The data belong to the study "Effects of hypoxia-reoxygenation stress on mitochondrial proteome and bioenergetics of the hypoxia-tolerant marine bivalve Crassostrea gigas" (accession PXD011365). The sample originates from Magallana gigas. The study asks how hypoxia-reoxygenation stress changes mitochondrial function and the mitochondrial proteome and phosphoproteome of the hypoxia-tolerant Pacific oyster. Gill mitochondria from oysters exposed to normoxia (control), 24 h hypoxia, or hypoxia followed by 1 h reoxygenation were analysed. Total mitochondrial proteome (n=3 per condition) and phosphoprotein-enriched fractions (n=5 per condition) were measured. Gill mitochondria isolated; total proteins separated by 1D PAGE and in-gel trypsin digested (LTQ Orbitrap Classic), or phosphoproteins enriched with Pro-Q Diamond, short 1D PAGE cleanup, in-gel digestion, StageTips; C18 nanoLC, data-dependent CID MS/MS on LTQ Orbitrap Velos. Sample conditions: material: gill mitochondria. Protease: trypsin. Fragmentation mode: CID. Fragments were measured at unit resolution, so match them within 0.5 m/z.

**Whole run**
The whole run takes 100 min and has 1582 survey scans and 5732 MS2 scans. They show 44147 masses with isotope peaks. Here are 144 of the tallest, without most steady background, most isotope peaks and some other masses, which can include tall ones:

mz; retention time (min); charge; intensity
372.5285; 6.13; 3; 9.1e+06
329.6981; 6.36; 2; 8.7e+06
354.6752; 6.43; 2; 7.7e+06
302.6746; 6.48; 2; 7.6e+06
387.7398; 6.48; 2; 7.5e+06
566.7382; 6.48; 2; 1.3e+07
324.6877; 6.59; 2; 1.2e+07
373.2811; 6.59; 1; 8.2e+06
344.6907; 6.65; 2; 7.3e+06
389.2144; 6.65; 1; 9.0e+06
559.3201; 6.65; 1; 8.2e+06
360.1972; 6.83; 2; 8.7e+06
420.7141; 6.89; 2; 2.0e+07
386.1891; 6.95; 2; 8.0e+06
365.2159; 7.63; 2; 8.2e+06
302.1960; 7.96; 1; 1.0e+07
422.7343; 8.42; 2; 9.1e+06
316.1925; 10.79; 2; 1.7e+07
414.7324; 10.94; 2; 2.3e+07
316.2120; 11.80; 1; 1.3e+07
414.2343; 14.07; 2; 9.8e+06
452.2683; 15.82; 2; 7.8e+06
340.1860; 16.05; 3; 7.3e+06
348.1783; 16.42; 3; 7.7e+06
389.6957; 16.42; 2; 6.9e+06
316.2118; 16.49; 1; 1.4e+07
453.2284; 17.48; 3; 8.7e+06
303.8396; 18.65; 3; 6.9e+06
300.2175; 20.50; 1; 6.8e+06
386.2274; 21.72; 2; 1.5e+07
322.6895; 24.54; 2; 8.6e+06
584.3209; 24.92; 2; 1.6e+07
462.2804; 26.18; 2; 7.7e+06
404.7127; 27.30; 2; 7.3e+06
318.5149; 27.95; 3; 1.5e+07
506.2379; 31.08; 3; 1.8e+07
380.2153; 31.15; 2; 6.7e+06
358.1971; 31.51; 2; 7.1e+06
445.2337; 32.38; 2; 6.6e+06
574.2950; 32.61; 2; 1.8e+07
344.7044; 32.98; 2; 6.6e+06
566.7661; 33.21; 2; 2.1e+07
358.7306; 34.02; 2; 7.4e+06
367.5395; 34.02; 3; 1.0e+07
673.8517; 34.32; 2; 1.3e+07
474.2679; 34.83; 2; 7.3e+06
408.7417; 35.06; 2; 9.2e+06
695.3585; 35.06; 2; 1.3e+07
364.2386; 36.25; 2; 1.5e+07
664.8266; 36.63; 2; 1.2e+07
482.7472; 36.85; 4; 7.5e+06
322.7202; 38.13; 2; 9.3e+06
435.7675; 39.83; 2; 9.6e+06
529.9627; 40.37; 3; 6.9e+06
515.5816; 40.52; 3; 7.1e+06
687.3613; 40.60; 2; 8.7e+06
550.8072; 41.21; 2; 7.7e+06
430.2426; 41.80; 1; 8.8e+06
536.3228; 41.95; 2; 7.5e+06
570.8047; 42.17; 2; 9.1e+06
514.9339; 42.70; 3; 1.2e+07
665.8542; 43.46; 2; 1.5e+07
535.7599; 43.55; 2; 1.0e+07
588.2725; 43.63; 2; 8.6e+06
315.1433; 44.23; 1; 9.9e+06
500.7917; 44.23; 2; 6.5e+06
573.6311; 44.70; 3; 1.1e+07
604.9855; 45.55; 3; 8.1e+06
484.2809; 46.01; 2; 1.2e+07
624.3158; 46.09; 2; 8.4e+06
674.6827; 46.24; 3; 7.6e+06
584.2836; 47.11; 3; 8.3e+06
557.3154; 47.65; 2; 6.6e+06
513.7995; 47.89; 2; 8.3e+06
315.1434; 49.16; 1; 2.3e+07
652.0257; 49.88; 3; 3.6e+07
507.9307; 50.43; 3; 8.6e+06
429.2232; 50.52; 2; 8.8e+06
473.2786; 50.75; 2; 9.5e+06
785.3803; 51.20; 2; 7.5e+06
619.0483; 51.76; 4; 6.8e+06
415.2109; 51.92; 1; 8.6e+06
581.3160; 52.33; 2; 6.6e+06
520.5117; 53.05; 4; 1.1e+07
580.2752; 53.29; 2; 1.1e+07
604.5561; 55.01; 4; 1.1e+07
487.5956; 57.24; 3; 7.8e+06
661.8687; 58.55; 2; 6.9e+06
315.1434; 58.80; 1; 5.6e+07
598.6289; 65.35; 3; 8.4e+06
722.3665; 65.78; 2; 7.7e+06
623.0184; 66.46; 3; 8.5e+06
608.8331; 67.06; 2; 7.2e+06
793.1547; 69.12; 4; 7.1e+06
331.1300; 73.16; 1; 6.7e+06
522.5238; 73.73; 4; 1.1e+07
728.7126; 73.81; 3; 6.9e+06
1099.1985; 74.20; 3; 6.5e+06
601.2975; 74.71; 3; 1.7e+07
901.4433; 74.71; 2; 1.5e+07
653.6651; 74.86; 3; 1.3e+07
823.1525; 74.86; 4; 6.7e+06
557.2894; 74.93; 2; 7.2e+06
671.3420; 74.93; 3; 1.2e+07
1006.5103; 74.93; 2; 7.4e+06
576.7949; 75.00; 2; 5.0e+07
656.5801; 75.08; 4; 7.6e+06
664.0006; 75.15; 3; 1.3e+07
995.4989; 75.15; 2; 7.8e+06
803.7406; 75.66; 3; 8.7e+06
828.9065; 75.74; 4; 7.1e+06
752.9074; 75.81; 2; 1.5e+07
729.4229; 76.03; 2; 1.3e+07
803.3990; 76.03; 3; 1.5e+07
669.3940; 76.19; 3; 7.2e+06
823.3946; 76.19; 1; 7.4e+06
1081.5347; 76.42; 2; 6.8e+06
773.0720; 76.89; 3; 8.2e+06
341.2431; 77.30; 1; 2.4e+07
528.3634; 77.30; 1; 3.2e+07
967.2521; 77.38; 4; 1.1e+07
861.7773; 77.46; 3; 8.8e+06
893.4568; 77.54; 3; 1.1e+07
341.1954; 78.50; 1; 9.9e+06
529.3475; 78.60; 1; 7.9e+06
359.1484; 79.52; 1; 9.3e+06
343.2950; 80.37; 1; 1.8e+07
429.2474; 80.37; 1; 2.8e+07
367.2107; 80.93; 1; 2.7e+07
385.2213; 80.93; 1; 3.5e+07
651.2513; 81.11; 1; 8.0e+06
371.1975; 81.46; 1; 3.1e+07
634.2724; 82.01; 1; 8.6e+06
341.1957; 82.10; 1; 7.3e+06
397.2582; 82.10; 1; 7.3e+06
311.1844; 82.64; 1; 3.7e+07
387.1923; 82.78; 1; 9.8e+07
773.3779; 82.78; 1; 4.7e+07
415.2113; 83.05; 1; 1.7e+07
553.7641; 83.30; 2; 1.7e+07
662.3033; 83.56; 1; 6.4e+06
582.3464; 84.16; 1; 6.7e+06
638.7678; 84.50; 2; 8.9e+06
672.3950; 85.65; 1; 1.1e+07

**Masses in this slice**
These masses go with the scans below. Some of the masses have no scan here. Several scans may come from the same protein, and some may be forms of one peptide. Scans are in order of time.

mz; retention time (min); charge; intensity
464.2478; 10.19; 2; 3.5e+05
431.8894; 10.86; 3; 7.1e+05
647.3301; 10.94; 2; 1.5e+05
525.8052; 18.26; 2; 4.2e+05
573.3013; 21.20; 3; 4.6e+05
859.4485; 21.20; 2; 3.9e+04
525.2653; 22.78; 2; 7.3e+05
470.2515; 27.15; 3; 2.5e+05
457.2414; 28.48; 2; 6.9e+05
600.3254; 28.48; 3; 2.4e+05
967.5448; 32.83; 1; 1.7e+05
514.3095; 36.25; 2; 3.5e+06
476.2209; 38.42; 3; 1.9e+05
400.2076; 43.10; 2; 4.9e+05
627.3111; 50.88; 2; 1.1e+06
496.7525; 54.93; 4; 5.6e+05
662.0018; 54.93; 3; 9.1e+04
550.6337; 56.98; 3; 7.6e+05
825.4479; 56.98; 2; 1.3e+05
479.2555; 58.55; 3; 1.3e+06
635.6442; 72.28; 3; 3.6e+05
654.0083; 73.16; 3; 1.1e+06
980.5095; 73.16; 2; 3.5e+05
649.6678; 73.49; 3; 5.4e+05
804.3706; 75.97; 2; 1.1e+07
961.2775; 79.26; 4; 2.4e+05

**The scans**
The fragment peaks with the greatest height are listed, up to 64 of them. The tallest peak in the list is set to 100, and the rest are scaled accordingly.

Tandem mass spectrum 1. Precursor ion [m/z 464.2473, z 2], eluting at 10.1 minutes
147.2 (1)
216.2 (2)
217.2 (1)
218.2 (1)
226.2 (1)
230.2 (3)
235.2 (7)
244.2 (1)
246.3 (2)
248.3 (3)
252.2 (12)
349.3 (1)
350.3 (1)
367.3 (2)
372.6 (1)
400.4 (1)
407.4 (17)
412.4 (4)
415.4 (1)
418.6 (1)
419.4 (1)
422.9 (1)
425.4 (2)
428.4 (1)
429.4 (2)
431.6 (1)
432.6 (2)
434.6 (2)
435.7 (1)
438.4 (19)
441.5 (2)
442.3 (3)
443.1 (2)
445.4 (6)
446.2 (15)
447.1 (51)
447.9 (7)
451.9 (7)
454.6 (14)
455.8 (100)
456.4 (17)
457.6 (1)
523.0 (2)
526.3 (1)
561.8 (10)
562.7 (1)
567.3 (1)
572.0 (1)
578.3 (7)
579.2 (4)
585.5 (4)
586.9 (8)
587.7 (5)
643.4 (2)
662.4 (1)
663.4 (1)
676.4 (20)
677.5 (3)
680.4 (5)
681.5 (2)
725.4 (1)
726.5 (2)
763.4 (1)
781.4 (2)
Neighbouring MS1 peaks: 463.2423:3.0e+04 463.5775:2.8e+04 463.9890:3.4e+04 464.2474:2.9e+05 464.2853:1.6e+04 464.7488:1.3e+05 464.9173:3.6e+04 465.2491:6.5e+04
Labelled peaks: [(230.2, "y2-H2O+"), (235.2, "b2-NH3+"), (248.3, "y2+"), (252.2, "b2+"), (367.3, "b3+"), (407.4, "y7++"), (561.8, "y5+"), (562.7, "y5+ iso1"), (676.4, "y6+"), (677.5, "y6+ iso1"), (680.4, "b6+"), (681.5, "b6+ iso1")]
Proposed peptide: NHDSLITK (99%)

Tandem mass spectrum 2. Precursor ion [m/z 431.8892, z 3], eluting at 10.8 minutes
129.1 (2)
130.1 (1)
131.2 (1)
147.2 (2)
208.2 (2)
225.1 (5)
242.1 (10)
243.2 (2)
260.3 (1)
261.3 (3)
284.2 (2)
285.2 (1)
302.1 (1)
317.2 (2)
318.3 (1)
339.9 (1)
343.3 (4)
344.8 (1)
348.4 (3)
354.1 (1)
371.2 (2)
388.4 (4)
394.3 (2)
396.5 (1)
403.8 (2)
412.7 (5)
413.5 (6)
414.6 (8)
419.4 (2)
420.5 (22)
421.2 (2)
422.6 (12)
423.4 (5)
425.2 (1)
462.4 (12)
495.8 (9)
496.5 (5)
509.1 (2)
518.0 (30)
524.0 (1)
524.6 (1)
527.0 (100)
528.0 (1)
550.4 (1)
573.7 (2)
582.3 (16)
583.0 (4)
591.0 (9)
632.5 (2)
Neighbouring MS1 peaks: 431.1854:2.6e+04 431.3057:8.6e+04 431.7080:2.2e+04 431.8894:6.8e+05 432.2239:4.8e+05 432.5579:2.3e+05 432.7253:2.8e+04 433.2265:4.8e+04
Labelled peaks: [(225.1, "b2-NH3+"), (242.1, "b2+"), (348.4, "y6++"), (371.2, "b3+"), (394.3, "y10+++"), (412.7, "y7++"), (462.4, "y8++"), (518.0, "y9-H2O++"), (527.0, "y9++"), (591.0, "y10++")]
Proposed peptide: LQEVETNHPAR (99%)

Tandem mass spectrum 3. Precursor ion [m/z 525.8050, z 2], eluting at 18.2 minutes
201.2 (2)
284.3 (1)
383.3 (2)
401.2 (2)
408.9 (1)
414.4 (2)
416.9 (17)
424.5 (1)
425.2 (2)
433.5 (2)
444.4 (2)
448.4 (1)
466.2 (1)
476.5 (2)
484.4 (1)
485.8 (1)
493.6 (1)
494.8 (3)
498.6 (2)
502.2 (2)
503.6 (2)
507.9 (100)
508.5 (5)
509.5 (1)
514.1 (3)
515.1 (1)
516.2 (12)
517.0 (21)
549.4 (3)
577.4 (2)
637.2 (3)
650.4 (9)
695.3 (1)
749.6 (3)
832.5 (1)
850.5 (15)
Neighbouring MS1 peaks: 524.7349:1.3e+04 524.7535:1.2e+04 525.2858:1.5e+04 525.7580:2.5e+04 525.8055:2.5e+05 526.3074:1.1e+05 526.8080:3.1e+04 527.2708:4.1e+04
Labelled peaks: [(201.2, "b2+"), (383.3, "b4-H2O+"), (416.9, "y8-H2O++"), (517.0, "precursor-H2O++"), (549.4, "y5+"), (650.4, "y6+"), (749.6, "y7+"), (850.5, "y8+")]
Proposed peptide: VTTVTTTVTK (99%)

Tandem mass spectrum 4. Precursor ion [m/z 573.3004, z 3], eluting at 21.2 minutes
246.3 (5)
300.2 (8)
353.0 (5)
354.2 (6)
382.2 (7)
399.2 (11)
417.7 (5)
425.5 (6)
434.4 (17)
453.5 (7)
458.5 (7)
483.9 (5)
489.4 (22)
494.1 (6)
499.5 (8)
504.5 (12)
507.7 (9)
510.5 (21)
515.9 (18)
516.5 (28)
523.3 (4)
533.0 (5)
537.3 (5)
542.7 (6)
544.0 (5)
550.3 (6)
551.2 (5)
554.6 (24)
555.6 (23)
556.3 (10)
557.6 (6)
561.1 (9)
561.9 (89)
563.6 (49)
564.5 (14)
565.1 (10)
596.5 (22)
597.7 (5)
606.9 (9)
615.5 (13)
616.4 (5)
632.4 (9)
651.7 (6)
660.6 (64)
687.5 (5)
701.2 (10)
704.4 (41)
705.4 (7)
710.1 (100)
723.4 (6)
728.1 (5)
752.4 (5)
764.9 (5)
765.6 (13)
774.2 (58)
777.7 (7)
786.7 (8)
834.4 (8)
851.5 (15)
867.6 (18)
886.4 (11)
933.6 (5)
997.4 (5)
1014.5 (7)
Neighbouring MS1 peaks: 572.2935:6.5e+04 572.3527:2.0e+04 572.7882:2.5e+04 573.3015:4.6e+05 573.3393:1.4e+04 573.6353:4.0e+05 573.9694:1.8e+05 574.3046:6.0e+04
Labelled peaks: [(246.3, "y2+"), (300.2, "b3+"), (382.2, "b4-NH3+"), (399.2, "b4+"), (434.4, "y8++"), (483.9, "y9++"), (489.4, "y5+"), (507.7, "b9++"), (516.5, "y14+++"), (554.6, "y15+++"), (596.5, "y11++"), (615.5, "b11++"), (660.6, "y12++"), (687.5, "y7-NH3+"), (701.2, "y13-H2O++"), (704.4, "y7+"), (705.4, "y7+ iso1"), (710.1, "y13++"), (752.4, "b7+"), (774.2, "y14++"), (786.7, "b15++"), (851.5, "b8+"), (867.6, "y8+"), (1014.5, "b9+")]
Proposed peptide: GNQVKPQVYQSGGEVK (99%)

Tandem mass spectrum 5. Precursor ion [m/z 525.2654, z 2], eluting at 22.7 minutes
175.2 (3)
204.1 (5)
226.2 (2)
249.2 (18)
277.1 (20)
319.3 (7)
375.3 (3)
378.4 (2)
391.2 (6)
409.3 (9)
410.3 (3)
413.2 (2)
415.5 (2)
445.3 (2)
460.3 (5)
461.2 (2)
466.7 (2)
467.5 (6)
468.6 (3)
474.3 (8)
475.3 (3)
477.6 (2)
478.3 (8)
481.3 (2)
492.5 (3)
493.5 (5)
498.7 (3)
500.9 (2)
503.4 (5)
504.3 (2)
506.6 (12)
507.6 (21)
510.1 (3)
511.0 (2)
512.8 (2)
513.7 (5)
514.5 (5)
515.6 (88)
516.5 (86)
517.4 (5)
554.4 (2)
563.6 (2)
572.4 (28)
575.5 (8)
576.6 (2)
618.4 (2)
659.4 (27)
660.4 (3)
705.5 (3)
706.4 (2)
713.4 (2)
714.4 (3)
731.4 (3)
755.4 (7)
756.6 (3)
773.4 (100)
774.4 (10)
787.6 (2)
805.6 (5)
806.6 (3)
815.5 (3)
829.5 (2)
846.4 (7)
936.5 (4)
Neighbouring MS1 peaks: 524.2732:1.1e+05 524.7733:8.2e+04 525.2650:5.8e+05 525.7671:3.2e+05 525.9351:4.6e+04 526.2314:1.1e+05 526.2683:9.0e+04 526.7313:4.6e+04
Labelled peaks: [(204.1, "y2+"), (249.2, "a2+"), (277.1, "b2+"), (319.3, "y3+"), (391.2, "b3+"), (460.3, "b4-H2O+"), (478.3, "b4+"), (554.4, "y6-H2O+"), (572.4, "y6+"), (575.5, "b5+"), (576.6, "b5+ iso1"), (659.4, "y7+"), (660.4, "y7+ iso1"), (713.4, "b7-H2O+"), (714.4, "b7-NH3+"), (731.4, "b7+"), (755.4, "y8-H2O+"), (756.6, "y8-H2O+ iso1"), (773.4, "y8+"), (774.4, "y8+ iso1"), (829.5, "b8-NH3+"), (846.4, "b8+"), (936.5, "y9+")]
Proposed peptide: LYNSPGVDGK (99%)

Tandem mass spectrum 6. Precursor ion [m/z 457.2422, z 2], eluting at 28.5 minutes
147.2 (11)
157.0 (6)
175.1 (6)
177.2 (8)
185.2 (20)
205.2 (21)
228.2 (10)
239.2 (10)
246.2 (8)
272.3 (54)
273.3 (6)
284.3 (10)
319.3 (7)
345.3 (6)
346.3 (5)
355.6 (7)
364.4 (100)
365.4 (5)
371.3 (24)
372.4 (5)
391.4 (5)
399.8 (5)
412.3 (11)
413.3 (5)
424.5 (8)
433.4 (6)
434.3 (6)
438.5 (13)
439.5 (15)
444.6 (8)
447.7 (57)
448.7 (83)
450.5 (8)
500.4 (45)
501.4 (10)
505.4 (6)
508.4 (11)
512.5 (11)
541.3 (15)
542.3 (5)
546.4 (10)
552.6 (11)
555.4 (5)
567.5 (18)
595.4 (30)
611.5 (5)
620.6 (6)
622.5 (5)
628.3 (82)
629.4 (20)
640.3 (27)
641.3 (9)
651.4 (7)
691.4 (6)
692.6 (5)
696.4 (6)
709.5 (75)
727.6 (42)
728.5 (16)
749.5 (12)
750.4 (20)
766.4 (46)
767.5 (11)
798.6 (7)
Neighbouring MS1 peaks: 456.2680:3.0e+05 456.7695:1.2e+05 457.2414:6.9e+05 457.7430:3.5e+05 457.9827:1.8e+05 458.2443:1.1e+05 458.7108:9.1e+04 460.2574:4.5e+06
Labelled peaks: [(147.2, "y1+"), (177.2, "a2+"), (205.2, "b2+"), (228.2, "y2-H2O+"), (246.2, "y2+"), (345.3, "y3+"), (448.7, "precursor-H2O++"), (508.4, "y4+"), (541.3, "a5+"), (595.4, "y5+"), (640.3, "a6+"), (651.4, "b6-NH3+"), (691.4, "y6-H2O+"), (709.5, "y6+"), (750.4, "b7-NH3+"), (766.4, "y7+")]
Proposed peptide: FGNSYVVK (99%)

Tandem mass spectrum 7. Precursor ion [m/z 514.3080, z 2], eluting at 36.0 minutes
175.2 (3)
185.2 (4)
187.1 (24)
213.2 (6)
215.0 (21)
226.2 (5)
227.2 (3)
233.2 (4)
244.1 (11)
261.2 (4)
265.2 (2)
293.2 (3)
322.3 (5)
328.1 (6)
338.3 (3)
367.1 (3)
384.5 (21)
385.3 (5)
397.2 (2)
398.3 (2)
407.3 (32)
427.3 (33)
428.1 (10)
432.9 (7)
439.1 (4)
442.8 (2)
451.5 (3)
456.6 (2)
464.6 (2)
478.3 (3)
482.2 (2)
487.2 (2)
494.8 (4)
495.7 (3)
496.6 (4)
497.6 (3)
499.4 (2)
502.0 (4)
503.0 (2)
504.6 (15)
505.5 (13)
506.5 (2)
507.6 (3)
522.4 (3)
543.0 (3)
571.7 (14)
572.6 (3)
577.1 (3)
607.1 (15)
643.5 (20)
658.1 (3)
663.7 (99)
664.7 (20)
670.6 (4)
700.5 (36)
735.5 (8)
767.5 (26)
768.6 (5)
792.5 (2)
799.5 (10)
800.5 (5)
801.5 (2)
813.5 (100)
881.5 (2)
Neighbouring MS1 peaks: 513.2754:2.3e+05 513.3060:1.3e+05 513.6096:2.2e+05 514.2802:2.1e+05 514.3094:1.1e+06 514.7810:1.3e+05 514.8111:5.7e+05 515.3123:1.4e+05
Labelled peaks: none
Proposed peptide: unknown

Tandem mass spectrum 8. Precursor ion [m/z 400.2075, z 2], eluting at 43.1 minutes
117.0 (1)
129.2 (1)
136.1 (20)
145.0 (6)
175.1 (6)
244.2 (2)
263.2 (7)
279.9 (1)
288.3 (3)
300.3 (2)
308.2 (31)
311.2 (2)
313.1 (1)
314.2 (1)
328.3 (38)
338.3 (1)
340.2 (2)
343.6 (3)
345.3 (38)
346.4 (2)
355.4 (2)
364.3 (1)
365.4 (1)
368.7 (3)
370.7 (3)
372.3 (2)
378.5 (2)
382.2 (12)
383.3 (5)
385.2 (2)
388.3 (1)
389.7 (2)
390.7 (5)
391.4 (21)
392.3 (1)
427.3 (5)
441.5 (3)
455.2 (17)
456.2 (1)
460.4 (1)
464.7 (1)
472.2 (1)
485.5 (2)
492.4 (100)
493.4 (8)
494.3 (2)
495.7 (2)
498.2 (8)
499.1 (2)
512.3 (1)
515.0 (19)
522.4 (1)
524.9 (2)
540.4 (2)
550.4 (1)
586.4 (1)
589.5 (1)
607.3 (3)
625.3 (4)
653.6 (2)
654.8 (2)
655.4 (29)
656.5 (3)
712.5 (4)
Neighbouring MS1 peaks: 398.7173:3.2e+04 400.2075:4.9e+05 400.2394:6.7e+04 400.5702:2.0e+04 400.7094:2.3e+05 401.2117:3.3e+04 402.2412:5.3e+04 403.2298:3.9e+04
Labelled peaks: [(136.1, "Y immonium"), (145.0, "b2+"), (175.1, "y1+"), (288.3, "y2+"), (308.2, "b3+"), (328.3, "y5++"), (345.3, "y3+"), (391.4, "precursor-H2O++"), (427.3, "a4+"), (455.2, "b4+"), (456.2, "b4+ iso1"), (492.4, "y4+"), (493.4, "y4+ iso1"), (607.3, "b6-H2O+"), (625.3, "b6+"), (655.4, "y5+"), (656.5, "y5+ iso1"), (712.5, "y6+")]
Proposed peptide: SGYFGLR (99%)

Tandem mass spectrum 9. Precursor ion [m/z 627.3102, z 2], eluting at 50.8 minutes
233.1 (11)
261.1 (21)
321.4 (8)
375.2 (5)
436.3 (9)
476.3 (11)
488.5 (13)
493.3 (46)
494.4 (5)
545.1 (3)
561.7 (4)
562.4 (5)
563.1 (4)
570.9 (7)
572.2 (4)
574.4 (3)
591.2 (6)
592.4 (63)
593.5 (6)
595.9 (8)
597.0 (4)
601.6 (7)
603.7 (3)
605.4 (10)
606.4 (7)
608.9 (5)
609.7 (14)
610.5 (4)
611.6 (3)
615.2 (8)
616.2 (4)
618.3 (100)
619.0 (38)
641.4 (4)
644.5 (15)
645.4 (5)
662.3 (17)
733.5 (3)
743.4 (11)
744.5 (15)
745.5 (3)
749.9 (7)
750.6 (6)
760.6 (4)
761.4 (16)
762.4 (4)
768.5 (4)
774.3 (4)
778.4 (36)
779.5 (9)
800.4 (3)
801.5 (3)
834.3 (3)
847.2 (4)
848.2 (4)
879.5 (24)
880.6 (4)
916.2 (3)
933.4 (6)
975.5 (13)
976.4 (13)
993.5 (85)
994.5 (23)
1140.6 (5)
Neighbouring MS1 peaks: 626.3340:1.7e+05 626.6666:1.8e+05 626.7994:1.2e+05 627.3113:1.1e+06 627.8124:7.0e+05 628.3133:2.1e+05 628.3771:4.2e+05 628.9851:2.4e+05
Labelled peaks: [(233.1, "a2+"), (261.1, "b2+"), (321.4, "y3+"), (375.2, "b3+"), (436.3, "y4+"), (476.3, "b4+"), (488.5, "y9-H2O++"), (493.3, "y5+"), (494.4, "y5+ iso1"), (570.9, "y10++"), (574.4, "y6-H2O+"), (592.4, "y6+"), (593.5, "y6+ iso1"), (618.3, "precursor-H2O++"), (644.5, "b5-H2O+"), (662.3, "b5+"), (733.5, "a6+"), (743.4, "b6-H2O+"), (744.5, "b6-NH3+"), (745.5, "b6-NH3+ iso1"), (761.4, "b6+ or y7-NH3+"), (778.4, "y7+"), (779.5, "y7+ iso1"), (800.4, "b7-H2O+"), (879.5, "y8+"), (880.6, "y8+ iso1"), (933.4, "b8+"), (975.5, "y9-H2O+"), (993.5, "y9+"), (994.5, "y9+ iso1"), (1140.6, "y10+")]
Proposed peptide: IFNTWVGDSSK (99%)

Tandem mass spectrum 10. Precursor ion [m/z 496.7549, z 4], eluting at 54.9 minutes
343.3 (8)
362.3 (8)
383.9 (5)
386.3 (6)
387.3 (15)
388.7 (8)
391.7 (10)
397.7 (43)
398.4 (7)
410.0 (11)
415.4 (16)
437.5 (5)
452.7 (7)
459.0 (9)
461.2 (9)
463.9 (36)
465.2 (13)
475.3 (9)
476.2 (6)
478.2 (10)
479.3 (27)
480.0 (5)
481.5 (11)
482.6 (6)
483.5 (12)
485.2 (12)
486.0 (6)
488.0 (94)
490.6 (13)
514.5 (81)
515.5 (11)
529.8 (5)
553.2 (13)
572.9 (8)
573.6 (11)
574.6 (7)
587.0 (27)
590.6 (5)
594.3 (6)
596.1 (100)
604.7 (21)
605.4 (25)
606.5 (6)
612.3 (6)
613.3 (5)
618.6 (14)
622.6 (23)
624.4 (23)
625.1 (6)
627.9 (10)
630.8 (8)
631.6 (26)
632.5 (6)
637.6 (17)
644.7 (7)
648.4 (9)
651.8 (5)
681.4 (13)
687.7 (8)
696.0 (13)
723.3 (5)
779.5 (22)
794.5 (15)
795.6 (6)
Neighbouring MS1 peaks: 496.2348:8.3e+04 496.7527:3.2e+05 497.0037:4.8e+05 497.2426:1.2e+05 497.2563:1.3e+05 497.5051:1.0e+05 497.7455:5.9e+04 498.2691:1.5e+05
Labelled peaks: [(387.3, "y3+"), (397.7, "y9+++ or b7++"), (463.9, "y7++"), (465.2, "b4+"), (479.3, "b8++"), (514.5, "y8++"), (529.8, "b9++"), (573.6, "b10++ or y4+"), (594.3, "b5+"), (596.1, "y9++"), (631.6, "y10++"), (696.0, "y11++"), (723.3, "b6+"), (794.5, "b7+"), (795.6, "b7+ iso1")]
Proposed peptide: LTHLEEAYTSEHWLVR (99%)

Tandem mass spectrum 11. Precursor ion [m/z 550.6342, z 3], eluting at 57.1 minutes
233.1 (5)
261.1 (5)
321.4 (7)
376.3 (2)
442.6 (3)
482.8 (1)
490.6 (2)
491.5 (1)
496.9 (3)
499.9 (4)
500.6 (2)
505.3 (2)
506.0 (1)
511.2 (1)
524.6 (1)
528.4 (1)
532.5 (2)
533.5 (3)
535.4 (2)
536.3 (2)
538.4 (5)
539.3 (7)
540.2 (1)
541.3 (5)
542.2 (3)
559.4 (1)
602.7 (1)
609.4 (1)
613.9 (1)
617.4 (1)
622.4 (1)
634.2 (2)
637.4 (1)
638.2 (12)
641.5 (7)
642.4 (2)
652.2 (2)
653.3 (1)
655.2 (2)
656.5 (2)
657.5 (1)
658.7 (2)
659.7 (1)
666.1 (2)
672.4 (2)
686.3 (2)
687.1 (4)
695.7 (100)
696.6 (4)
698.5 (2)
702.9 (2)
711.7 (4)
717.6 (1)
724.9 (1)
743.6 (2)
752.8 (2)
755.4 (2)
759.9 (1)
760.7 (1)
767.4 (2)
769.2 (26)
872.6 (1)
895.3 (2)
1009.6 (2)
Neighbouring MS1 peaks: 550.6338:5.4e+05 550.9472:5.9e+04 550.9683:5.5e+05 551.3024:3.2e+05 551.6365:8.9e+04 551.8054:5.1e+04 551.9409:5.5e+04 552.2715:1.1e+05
Labelled peaks: [(233.1, "a2+"), (261.1, "b2+"), (321.4, "y6++"), (376.3, "b3+"), (442.6, "y8++"), (499.9, "y9++"), (505.3, "b8++"), (539.3, "b4+"), (540.2, "b4+ iso1"), (638.2, "y11++"), (641.5, "y6+"), (642.4, "y6+ iso1"), (695.7, "y12++"), (752.8, "b13++"), (769.2, "y13++")]
Proposed peptide: IFDYLDKNPQLGVK (99%)

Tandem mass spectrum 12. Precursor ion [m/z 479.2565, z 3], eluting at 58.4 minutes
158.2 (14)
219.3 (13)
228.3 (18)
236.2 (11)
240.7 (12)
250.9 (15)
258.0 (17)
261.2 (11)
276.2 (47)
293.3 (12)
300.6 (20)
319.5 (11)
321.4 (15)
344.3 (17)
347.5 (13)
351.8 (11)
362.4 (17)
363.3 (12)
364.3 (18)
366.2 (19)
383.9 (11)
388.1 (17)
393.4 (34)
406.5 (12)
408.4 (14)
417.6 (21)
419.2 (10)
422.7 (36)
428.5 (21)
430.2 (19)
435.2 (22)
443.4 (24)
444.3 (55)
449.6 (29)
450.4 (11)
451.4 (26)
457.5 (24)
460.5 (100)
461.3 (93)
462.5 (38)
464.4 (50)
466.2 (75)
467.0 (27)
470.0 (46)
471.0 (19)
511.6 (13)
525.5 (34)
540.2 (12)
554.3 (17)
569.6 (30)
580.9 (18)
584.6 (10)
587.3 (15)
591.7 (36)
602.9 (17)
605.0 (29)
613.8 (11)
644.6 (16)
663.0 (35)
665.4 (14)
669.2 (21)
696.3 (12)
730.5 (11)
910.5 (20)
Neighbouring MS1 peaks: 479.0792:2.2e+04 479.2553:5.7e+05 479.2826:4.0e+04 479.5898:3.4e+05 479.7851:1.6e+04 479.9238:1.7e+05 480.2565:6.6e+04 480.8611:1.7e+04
Labelled peaks: none
Proposed peptide: no peptide assigned

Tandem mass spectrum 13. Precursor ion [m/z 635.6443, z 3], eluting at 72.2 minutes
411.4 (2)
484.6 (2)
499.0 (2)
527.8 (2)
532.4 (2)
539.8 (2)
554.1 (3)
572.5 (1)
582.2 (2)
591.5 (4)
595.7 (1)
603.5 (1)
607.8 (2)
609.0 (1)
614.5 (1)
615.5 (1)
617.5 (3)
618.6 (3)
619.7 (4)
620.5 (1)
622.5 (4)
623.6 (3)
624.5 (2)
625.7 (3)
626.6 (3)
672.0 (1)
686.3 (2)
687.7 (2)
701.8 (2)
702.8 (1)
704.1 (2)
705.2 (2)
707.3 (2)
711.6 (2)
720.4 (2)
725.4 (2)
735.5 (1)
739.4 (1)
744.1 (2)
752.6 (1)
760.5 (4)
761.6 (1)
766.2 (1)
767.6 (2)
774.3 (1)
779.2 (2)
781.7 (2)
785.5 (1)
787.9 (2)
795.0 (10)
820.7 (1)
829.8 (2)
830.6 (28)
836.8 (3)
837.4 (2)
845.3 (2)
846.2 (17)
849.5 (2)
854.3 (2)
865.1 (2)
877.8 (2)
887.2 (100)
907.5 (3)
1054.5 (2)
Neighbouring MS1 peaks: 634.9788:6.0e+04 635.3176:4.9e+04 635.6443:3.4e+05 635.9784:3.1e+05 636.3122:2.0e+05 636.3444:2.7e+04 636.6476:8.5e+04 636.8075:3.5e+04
Labelled peaks: [(532.4, "y4+"), (760.5, "y6+"), (761.6, "y6+ iso1"), (849.5, "b7+"), (865.1, "b14++"), (907.5, "y7+")]
Proposed peptide: SDYKQNIFFDIDEIR at M+2 (40%)

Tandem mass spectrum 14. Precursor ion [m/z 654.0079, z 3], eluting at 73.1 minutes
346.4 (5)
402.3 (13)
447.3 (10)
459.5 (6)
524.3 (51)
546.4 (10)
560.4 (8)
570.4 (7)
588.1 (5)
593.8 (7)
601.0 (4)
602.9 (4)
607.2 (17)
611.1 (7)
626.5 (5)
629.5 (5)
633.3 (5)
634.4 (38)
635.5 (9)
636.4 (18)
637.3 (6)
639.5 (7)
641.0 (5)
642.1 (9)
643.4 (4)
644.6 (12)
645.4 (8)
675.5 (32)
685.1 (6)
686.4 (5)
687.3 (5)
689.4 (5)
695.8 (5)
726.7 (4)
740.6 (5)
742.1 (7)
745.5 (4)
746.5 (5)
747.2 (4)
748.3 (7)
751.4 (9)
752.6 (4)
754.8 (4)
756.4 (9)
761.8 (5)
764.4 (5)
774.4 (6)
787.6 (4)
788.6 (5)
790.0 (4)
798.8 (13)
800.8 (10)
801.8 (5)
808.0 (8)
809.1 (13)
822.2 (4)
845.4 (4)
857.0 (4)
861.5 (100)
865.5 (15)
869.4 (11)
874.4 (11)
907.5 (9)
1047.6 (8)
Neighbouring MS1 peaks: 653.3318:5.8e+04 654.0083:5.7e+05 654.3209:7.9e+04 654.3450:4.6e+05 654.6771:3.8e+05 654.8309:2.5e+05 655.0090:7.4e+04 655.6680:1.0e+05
Labelled peaks: [(459.5, "y4+"), (546.4, "y5+"), (570.4, "b5+"), (602.9, "y11++"), (634.4, "b12-H2O++"), (675.5, "y6+"), (745.5, "y14++"), (751.4, "b14++"), (756.4, "b7+"), (774.4, "y7+"), (798.8, "b15-H2O++"), (808.0, "b15++"), (865.5, "y16-H2O++"), (869.4, "b8+"), (874.4, "y16++"), (907.5, "b17++")]
Proposed peptide: LVEEVGEISETVESLQAK (99%)

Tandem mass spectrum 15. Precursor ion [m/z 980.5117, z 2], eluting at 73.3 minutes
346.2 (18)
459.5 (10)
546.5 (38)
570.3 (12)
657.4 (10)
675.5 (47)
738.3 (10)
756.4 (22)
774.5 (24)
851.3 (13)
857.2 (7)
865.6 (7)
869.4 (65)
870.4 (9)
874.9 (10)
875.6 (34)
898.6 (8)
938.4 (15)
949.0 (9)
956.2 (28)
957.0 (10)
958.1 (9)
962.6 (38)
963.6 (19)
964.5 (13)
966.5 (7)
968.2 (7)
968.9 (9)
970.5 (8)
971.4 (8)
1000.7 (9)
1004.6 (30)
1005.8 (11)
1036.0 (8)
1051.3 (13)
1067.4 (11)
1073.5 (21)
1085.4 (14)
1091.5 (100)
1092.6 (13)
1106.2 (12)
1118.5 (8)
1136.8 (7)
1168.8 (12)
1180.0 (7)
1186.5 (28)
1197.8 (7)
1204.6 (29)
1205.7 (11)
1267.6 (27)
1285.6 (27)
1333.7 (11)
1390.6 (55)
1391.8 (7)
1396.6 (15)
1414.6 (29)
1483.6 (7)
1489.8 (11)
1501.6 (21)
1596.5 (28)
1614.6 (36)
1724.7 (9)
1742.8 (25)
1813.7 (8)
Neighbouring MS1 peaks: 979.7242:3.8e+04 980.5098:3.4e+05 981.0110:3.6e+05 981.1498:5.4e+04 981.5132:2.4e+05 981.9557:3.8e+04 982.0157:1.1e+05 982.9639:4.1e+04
Same neutral mass as scan 14, in a different charge state and at about the same time. Recurring here: that scan's b5+, b7+, b8+, y6+, y7+ and y16++.
Labelled peaks: [(346.2, "y3+"), (546.5, "y10++"), (570.3, "b5+"), (675.5, "y6+"), (738.3, "b7-H2O+"), (756.4, "b7+"), (774.5, "y7+"), (851.3, "b8-H2O+"), (869.4, "b8+"), (870.4, "b8+ iso1"), (874.9, "y16++"), (875.6, "y8+"), (938.4, "b9-H2O+"), (971.4, "precursor-H2O++"), (1004.6, "y9+"), (1005.8, "y9+ iso1"), (1067.4, "b10-H2O+"), (1073.5, "y10-H2O+"), (1085.4, "b10+"), (1091.5, "y10+"), (1092.6, "y10+ iso1"), (1186.5, "b11+"), (1204.6, "y11+"), (1205.7, "y11+ iso1"), (1267.6, "b12-H2O+"), (1285.6, "b12+"), (1333.7, "y12+"), (1390.6, "y13+"), (1391.8, "y13+ iso1"), (1396.6, "b13-H2O+"), (1414.6, "b13+"), (1483.6, "b14-H2O+"), (1489.8, "y14+"), (1501.6, "b14+"), (1614.6, "b15+"), (1724.7, "b16-H2O+"), (1742.8, "b16+"), (1813.7, "b17+")]
Proposed peptide: LVEEVGEISETVESLQAK (99%)

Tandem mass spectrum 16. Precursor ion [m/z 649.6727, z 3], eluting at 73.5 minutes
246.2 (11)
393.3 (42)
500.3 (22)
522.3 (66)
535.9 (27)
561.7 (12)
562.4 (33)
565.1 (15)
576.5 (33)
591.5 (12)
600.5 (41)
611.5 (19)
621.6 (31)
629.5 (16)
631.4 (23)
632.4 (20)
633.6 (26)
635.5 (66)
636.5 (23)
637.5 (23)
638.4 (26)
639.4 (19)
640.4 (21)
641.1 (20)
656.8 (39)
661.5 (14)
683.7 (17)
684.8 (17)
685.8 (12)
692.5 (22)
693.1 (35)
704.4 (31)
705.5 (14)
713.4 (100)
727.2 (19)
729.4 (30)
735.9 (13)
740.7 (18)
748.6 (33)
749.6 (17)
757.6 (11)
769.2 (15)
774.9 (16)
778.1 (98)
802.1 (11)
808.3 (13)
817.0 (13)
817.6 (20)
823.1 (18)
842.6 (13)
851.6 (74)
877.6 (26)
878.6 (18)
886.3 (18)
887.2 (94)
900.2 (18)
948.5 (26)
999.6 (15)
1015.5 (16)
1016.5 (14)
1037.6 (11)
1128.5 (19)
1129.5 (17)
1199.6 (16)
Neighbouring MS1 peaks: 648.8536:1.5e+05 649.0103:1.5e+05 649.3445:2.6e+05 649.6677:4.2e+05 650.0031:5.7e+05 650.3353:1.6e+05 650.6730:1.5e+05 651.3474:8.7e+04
Labelled peaks: [(246.2, "y2+"), (393.3, "y3+"), (500.3, "b8++"), (522.3, "y4+"), (535.9, "b9++"), (591.5, "b10-H2O++"), (600.5, "b10++"), (635.5, "y5+"), (636.5, "y5+ iso1"), (656.8, "b11++"), (704.4, "b12-H2O++"), (713.4, "b12++"), (748.6, "y6+"), (749.6, "y6+ iso1"), (769.2, "b13-H2O++"), (778.1, "b13++"), (842.6, "b14-H2O++"), (851.6, "b14++"), (877.6, "y7+"), (878.6, "y7+ iso1"), (887.2, "b15++"), (948.5, "y8+"), (999.6, "b8+"), (1199.6, "b10+")]
Proposed peptide: HIYTQDQIAEIIEFAR (99%)

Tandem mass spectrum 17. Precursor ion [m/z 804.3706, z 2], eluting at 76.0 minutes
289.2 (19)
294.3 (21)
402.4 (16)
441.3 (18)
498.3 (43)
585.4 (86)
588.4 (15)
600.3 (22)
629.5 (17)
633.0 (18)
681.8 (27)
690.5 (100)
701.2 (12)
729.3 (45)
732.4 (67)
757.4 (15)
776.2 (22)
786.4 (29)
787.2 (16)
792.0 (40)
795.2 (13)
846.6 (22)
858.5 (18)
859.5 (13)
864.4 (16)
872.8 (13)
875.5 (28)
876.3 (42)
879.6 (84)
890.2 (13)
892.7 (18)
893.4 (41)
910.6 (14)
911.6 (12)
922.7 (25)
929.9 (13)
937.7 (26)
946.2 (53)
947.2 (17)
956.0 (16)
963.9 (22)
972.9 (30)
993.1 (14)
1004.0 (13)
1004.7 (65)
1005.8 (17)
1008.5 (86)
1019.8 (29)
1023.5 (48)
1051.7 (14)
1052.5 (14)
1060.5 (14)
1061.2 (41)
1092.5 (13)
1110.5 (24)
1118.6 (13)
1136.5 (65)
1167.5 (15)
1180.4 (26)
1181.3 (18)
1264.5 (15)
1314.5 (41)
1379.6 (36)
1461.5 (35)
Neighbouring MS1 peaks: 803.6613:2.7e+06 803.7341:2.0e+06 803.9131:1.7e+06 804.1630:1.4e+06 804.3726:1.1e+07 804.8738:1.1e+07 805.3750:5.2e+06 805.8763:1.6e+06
Labelled peaks: [(294.3, "y2+"), (441.3, "y3+"), (498.3, "y4+"), (585.4, "y5+"), (600.3, "b5+"), (633.0, "y10++"), (690.5, "y11++"), (729.3, "b6+"), (732.4, "y6+"), (858.5, "b7-H2O+"), (876.3, "b7+"), (879.6, "y7+"), (1008.5, "y8+"), (1023.5, "b8+"), (1092.5, "b9-H2O+"), (1110.5, "b9+"), (1118.6, "y9-H2O+"), (1136.5, "y9+"), (1167.5, "b10+"), (1264.5, "y10+"), (1314.5, "b11+"), (1379.6, "y11+"), (1461.5, "b12+")]
Proposed peptide: DIDQQEFFSGFFK (99%)

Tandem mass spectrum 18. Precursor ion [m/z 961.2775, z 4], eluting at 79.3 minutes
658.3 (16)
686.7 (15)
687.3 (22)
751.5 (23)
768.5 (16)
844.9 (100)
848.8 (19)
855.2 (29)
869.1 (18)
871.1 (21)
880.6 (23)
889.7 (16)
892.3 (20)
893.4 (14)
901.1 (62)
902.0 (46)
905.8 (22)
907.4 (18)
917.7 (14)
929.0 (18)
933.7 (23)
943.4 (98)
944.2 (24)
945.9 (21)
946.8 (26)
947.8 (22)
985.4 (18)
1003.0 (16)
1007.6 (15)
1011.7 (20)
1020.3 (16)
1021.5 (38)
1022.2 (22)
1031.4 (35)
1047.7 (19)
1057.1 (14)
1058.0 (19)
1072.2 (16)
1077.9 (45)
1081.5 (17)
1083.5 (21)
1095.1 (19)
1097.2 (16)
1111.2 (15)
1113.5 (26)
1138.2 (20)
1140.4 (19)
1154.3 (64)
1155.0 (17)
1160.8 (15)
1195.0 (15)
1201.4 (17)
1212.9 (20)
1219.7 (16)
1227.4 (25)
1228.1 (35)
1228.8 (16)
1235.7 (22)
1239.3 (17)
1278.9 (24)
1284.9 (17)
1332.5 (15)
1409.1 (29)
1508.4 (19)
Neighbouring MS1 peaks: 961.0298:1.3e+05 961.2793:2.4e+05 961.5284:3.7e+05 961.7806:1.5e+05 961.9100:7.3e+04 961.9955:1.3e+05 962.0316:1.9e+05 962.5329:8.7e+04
Labelled peaks: [(844.9, "y14++"), (901.1, "y15++"), (1007.6, "y9-H2O+"), (1021.5, "b19++"), (1031.4, "y17++"), (1077.9, "b20++"), (1154.3, "y19++"), (1228.1, "y20++"), (1278.9, "b23++"), (1409.1, "b25++"), (1508.4, "b27++")]
Proposed peptide: VSTFGSHLSTGSLLFFVFLLWESFIAQRPVISVR at M+1 (80%) or VSTFGSHLSTGSLLFFVFLLWESFIAQ(deam)RPVISVR (10%)

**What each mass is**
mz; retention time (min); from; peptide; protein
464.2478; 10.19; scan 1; NHDSLITK; Alpha-mannosidase (A0A8W8P7S6)
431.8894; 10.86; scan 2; LQEVETNHPAR; Villin-1 (K1RGK4)
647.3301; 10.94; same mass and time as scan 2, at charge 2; LQEVETNHPAR; Villin-1 (K1RGK4)
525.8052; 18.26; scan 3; VTTVTTTVTK; SCO-spondin (K1RAN3)
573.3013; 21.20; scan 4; GNQVKPQVYQSGGEVK; Alpha-mannosidase (A0A8W8P7S6)
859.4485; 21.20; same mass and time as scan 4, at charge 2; GNQVKPQVYQSGGEVK; Alpha-mannosidase (A0A8W8P7S6)
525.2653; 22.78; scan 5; LYNSPGVDGK; Alpha-mannosidase (A0A8W8P7S6)
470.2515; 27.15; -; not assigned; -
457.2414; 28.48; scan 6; FGNSYVVK; Zonadhesin (K1QWY3)
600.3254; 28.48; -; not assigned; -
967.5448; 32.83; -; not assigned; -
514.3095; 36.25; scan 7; not assigned; -
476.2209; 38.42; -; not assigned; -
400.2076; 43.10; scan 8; SGYFGLR; Zonadhesin (K1QWY3)
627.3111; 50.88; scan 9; IFNTWVGDSSK; (S)-3-amino-2-methylpropionate transaminase (K1QXS3)
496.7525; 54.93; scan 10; LTHLEEAYTSEHWLVR; dolichyl-diphosphooligosaccharide--protein glycotransferase (K1PH13)
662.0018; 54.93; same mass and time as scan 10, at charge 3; LTHLEEAYTSEHWLVR; dolichyl-diphosphooligosaccharide--protein glycotransferase (K1PH13)
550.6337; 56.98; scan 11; IFDYLDKNPQLGVK; Alpha-mannosidase (A0A8W8P7S6)
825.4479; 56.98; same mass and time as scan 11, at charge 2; IFDYLDKNPQLGVK; Alpha-mannosidase (A0A8W8P7S6)
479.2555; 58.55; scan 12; not assigned; -
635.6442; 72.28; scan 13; SDYKQNIFFDIDEIR at M+2 (only a guess); Alpha-mannosidase (A0A8W8P7S6), if the peptide is right
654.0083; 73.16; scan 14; LVEEVGEISETVESLQAK; Tektin (A0A8W8IGH4)
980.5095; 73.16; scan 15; LVEEVGEISETVESLQAK; Tektin (A0A8W8IGH4)
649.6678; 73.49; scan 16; HIYTQDQIAEIIEFAR; beta-N-acetylhexosaminidase (A0A8W8HTQ4)
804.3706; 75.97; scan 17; DIDQQEFFSGFFK; CUB domain-containing protein (A0A8W8LD51)
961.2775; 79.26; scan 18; VSTFGSHLSTGSLLFFVFLLWESFIAQRPVISVR at M+1 (uncertain); COX1

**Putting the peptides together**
- Scans 1, 4, 5 and 11: 4 peptides of Alpha-mannosidase (A0A8W8P7S6, Magallana gigas). These scans cover residues 102-117, 452-465, 635-642 and 855-864 of its 1147 residues. Scan 13 may belong here too.
- Scans 6 and 8: 2 peptides of Zonadhesin (CGI_10017538, K1QWY3, Magallana gigas). These scans cover residues 2019-2026 and 2413-2419 of its 2719 residues.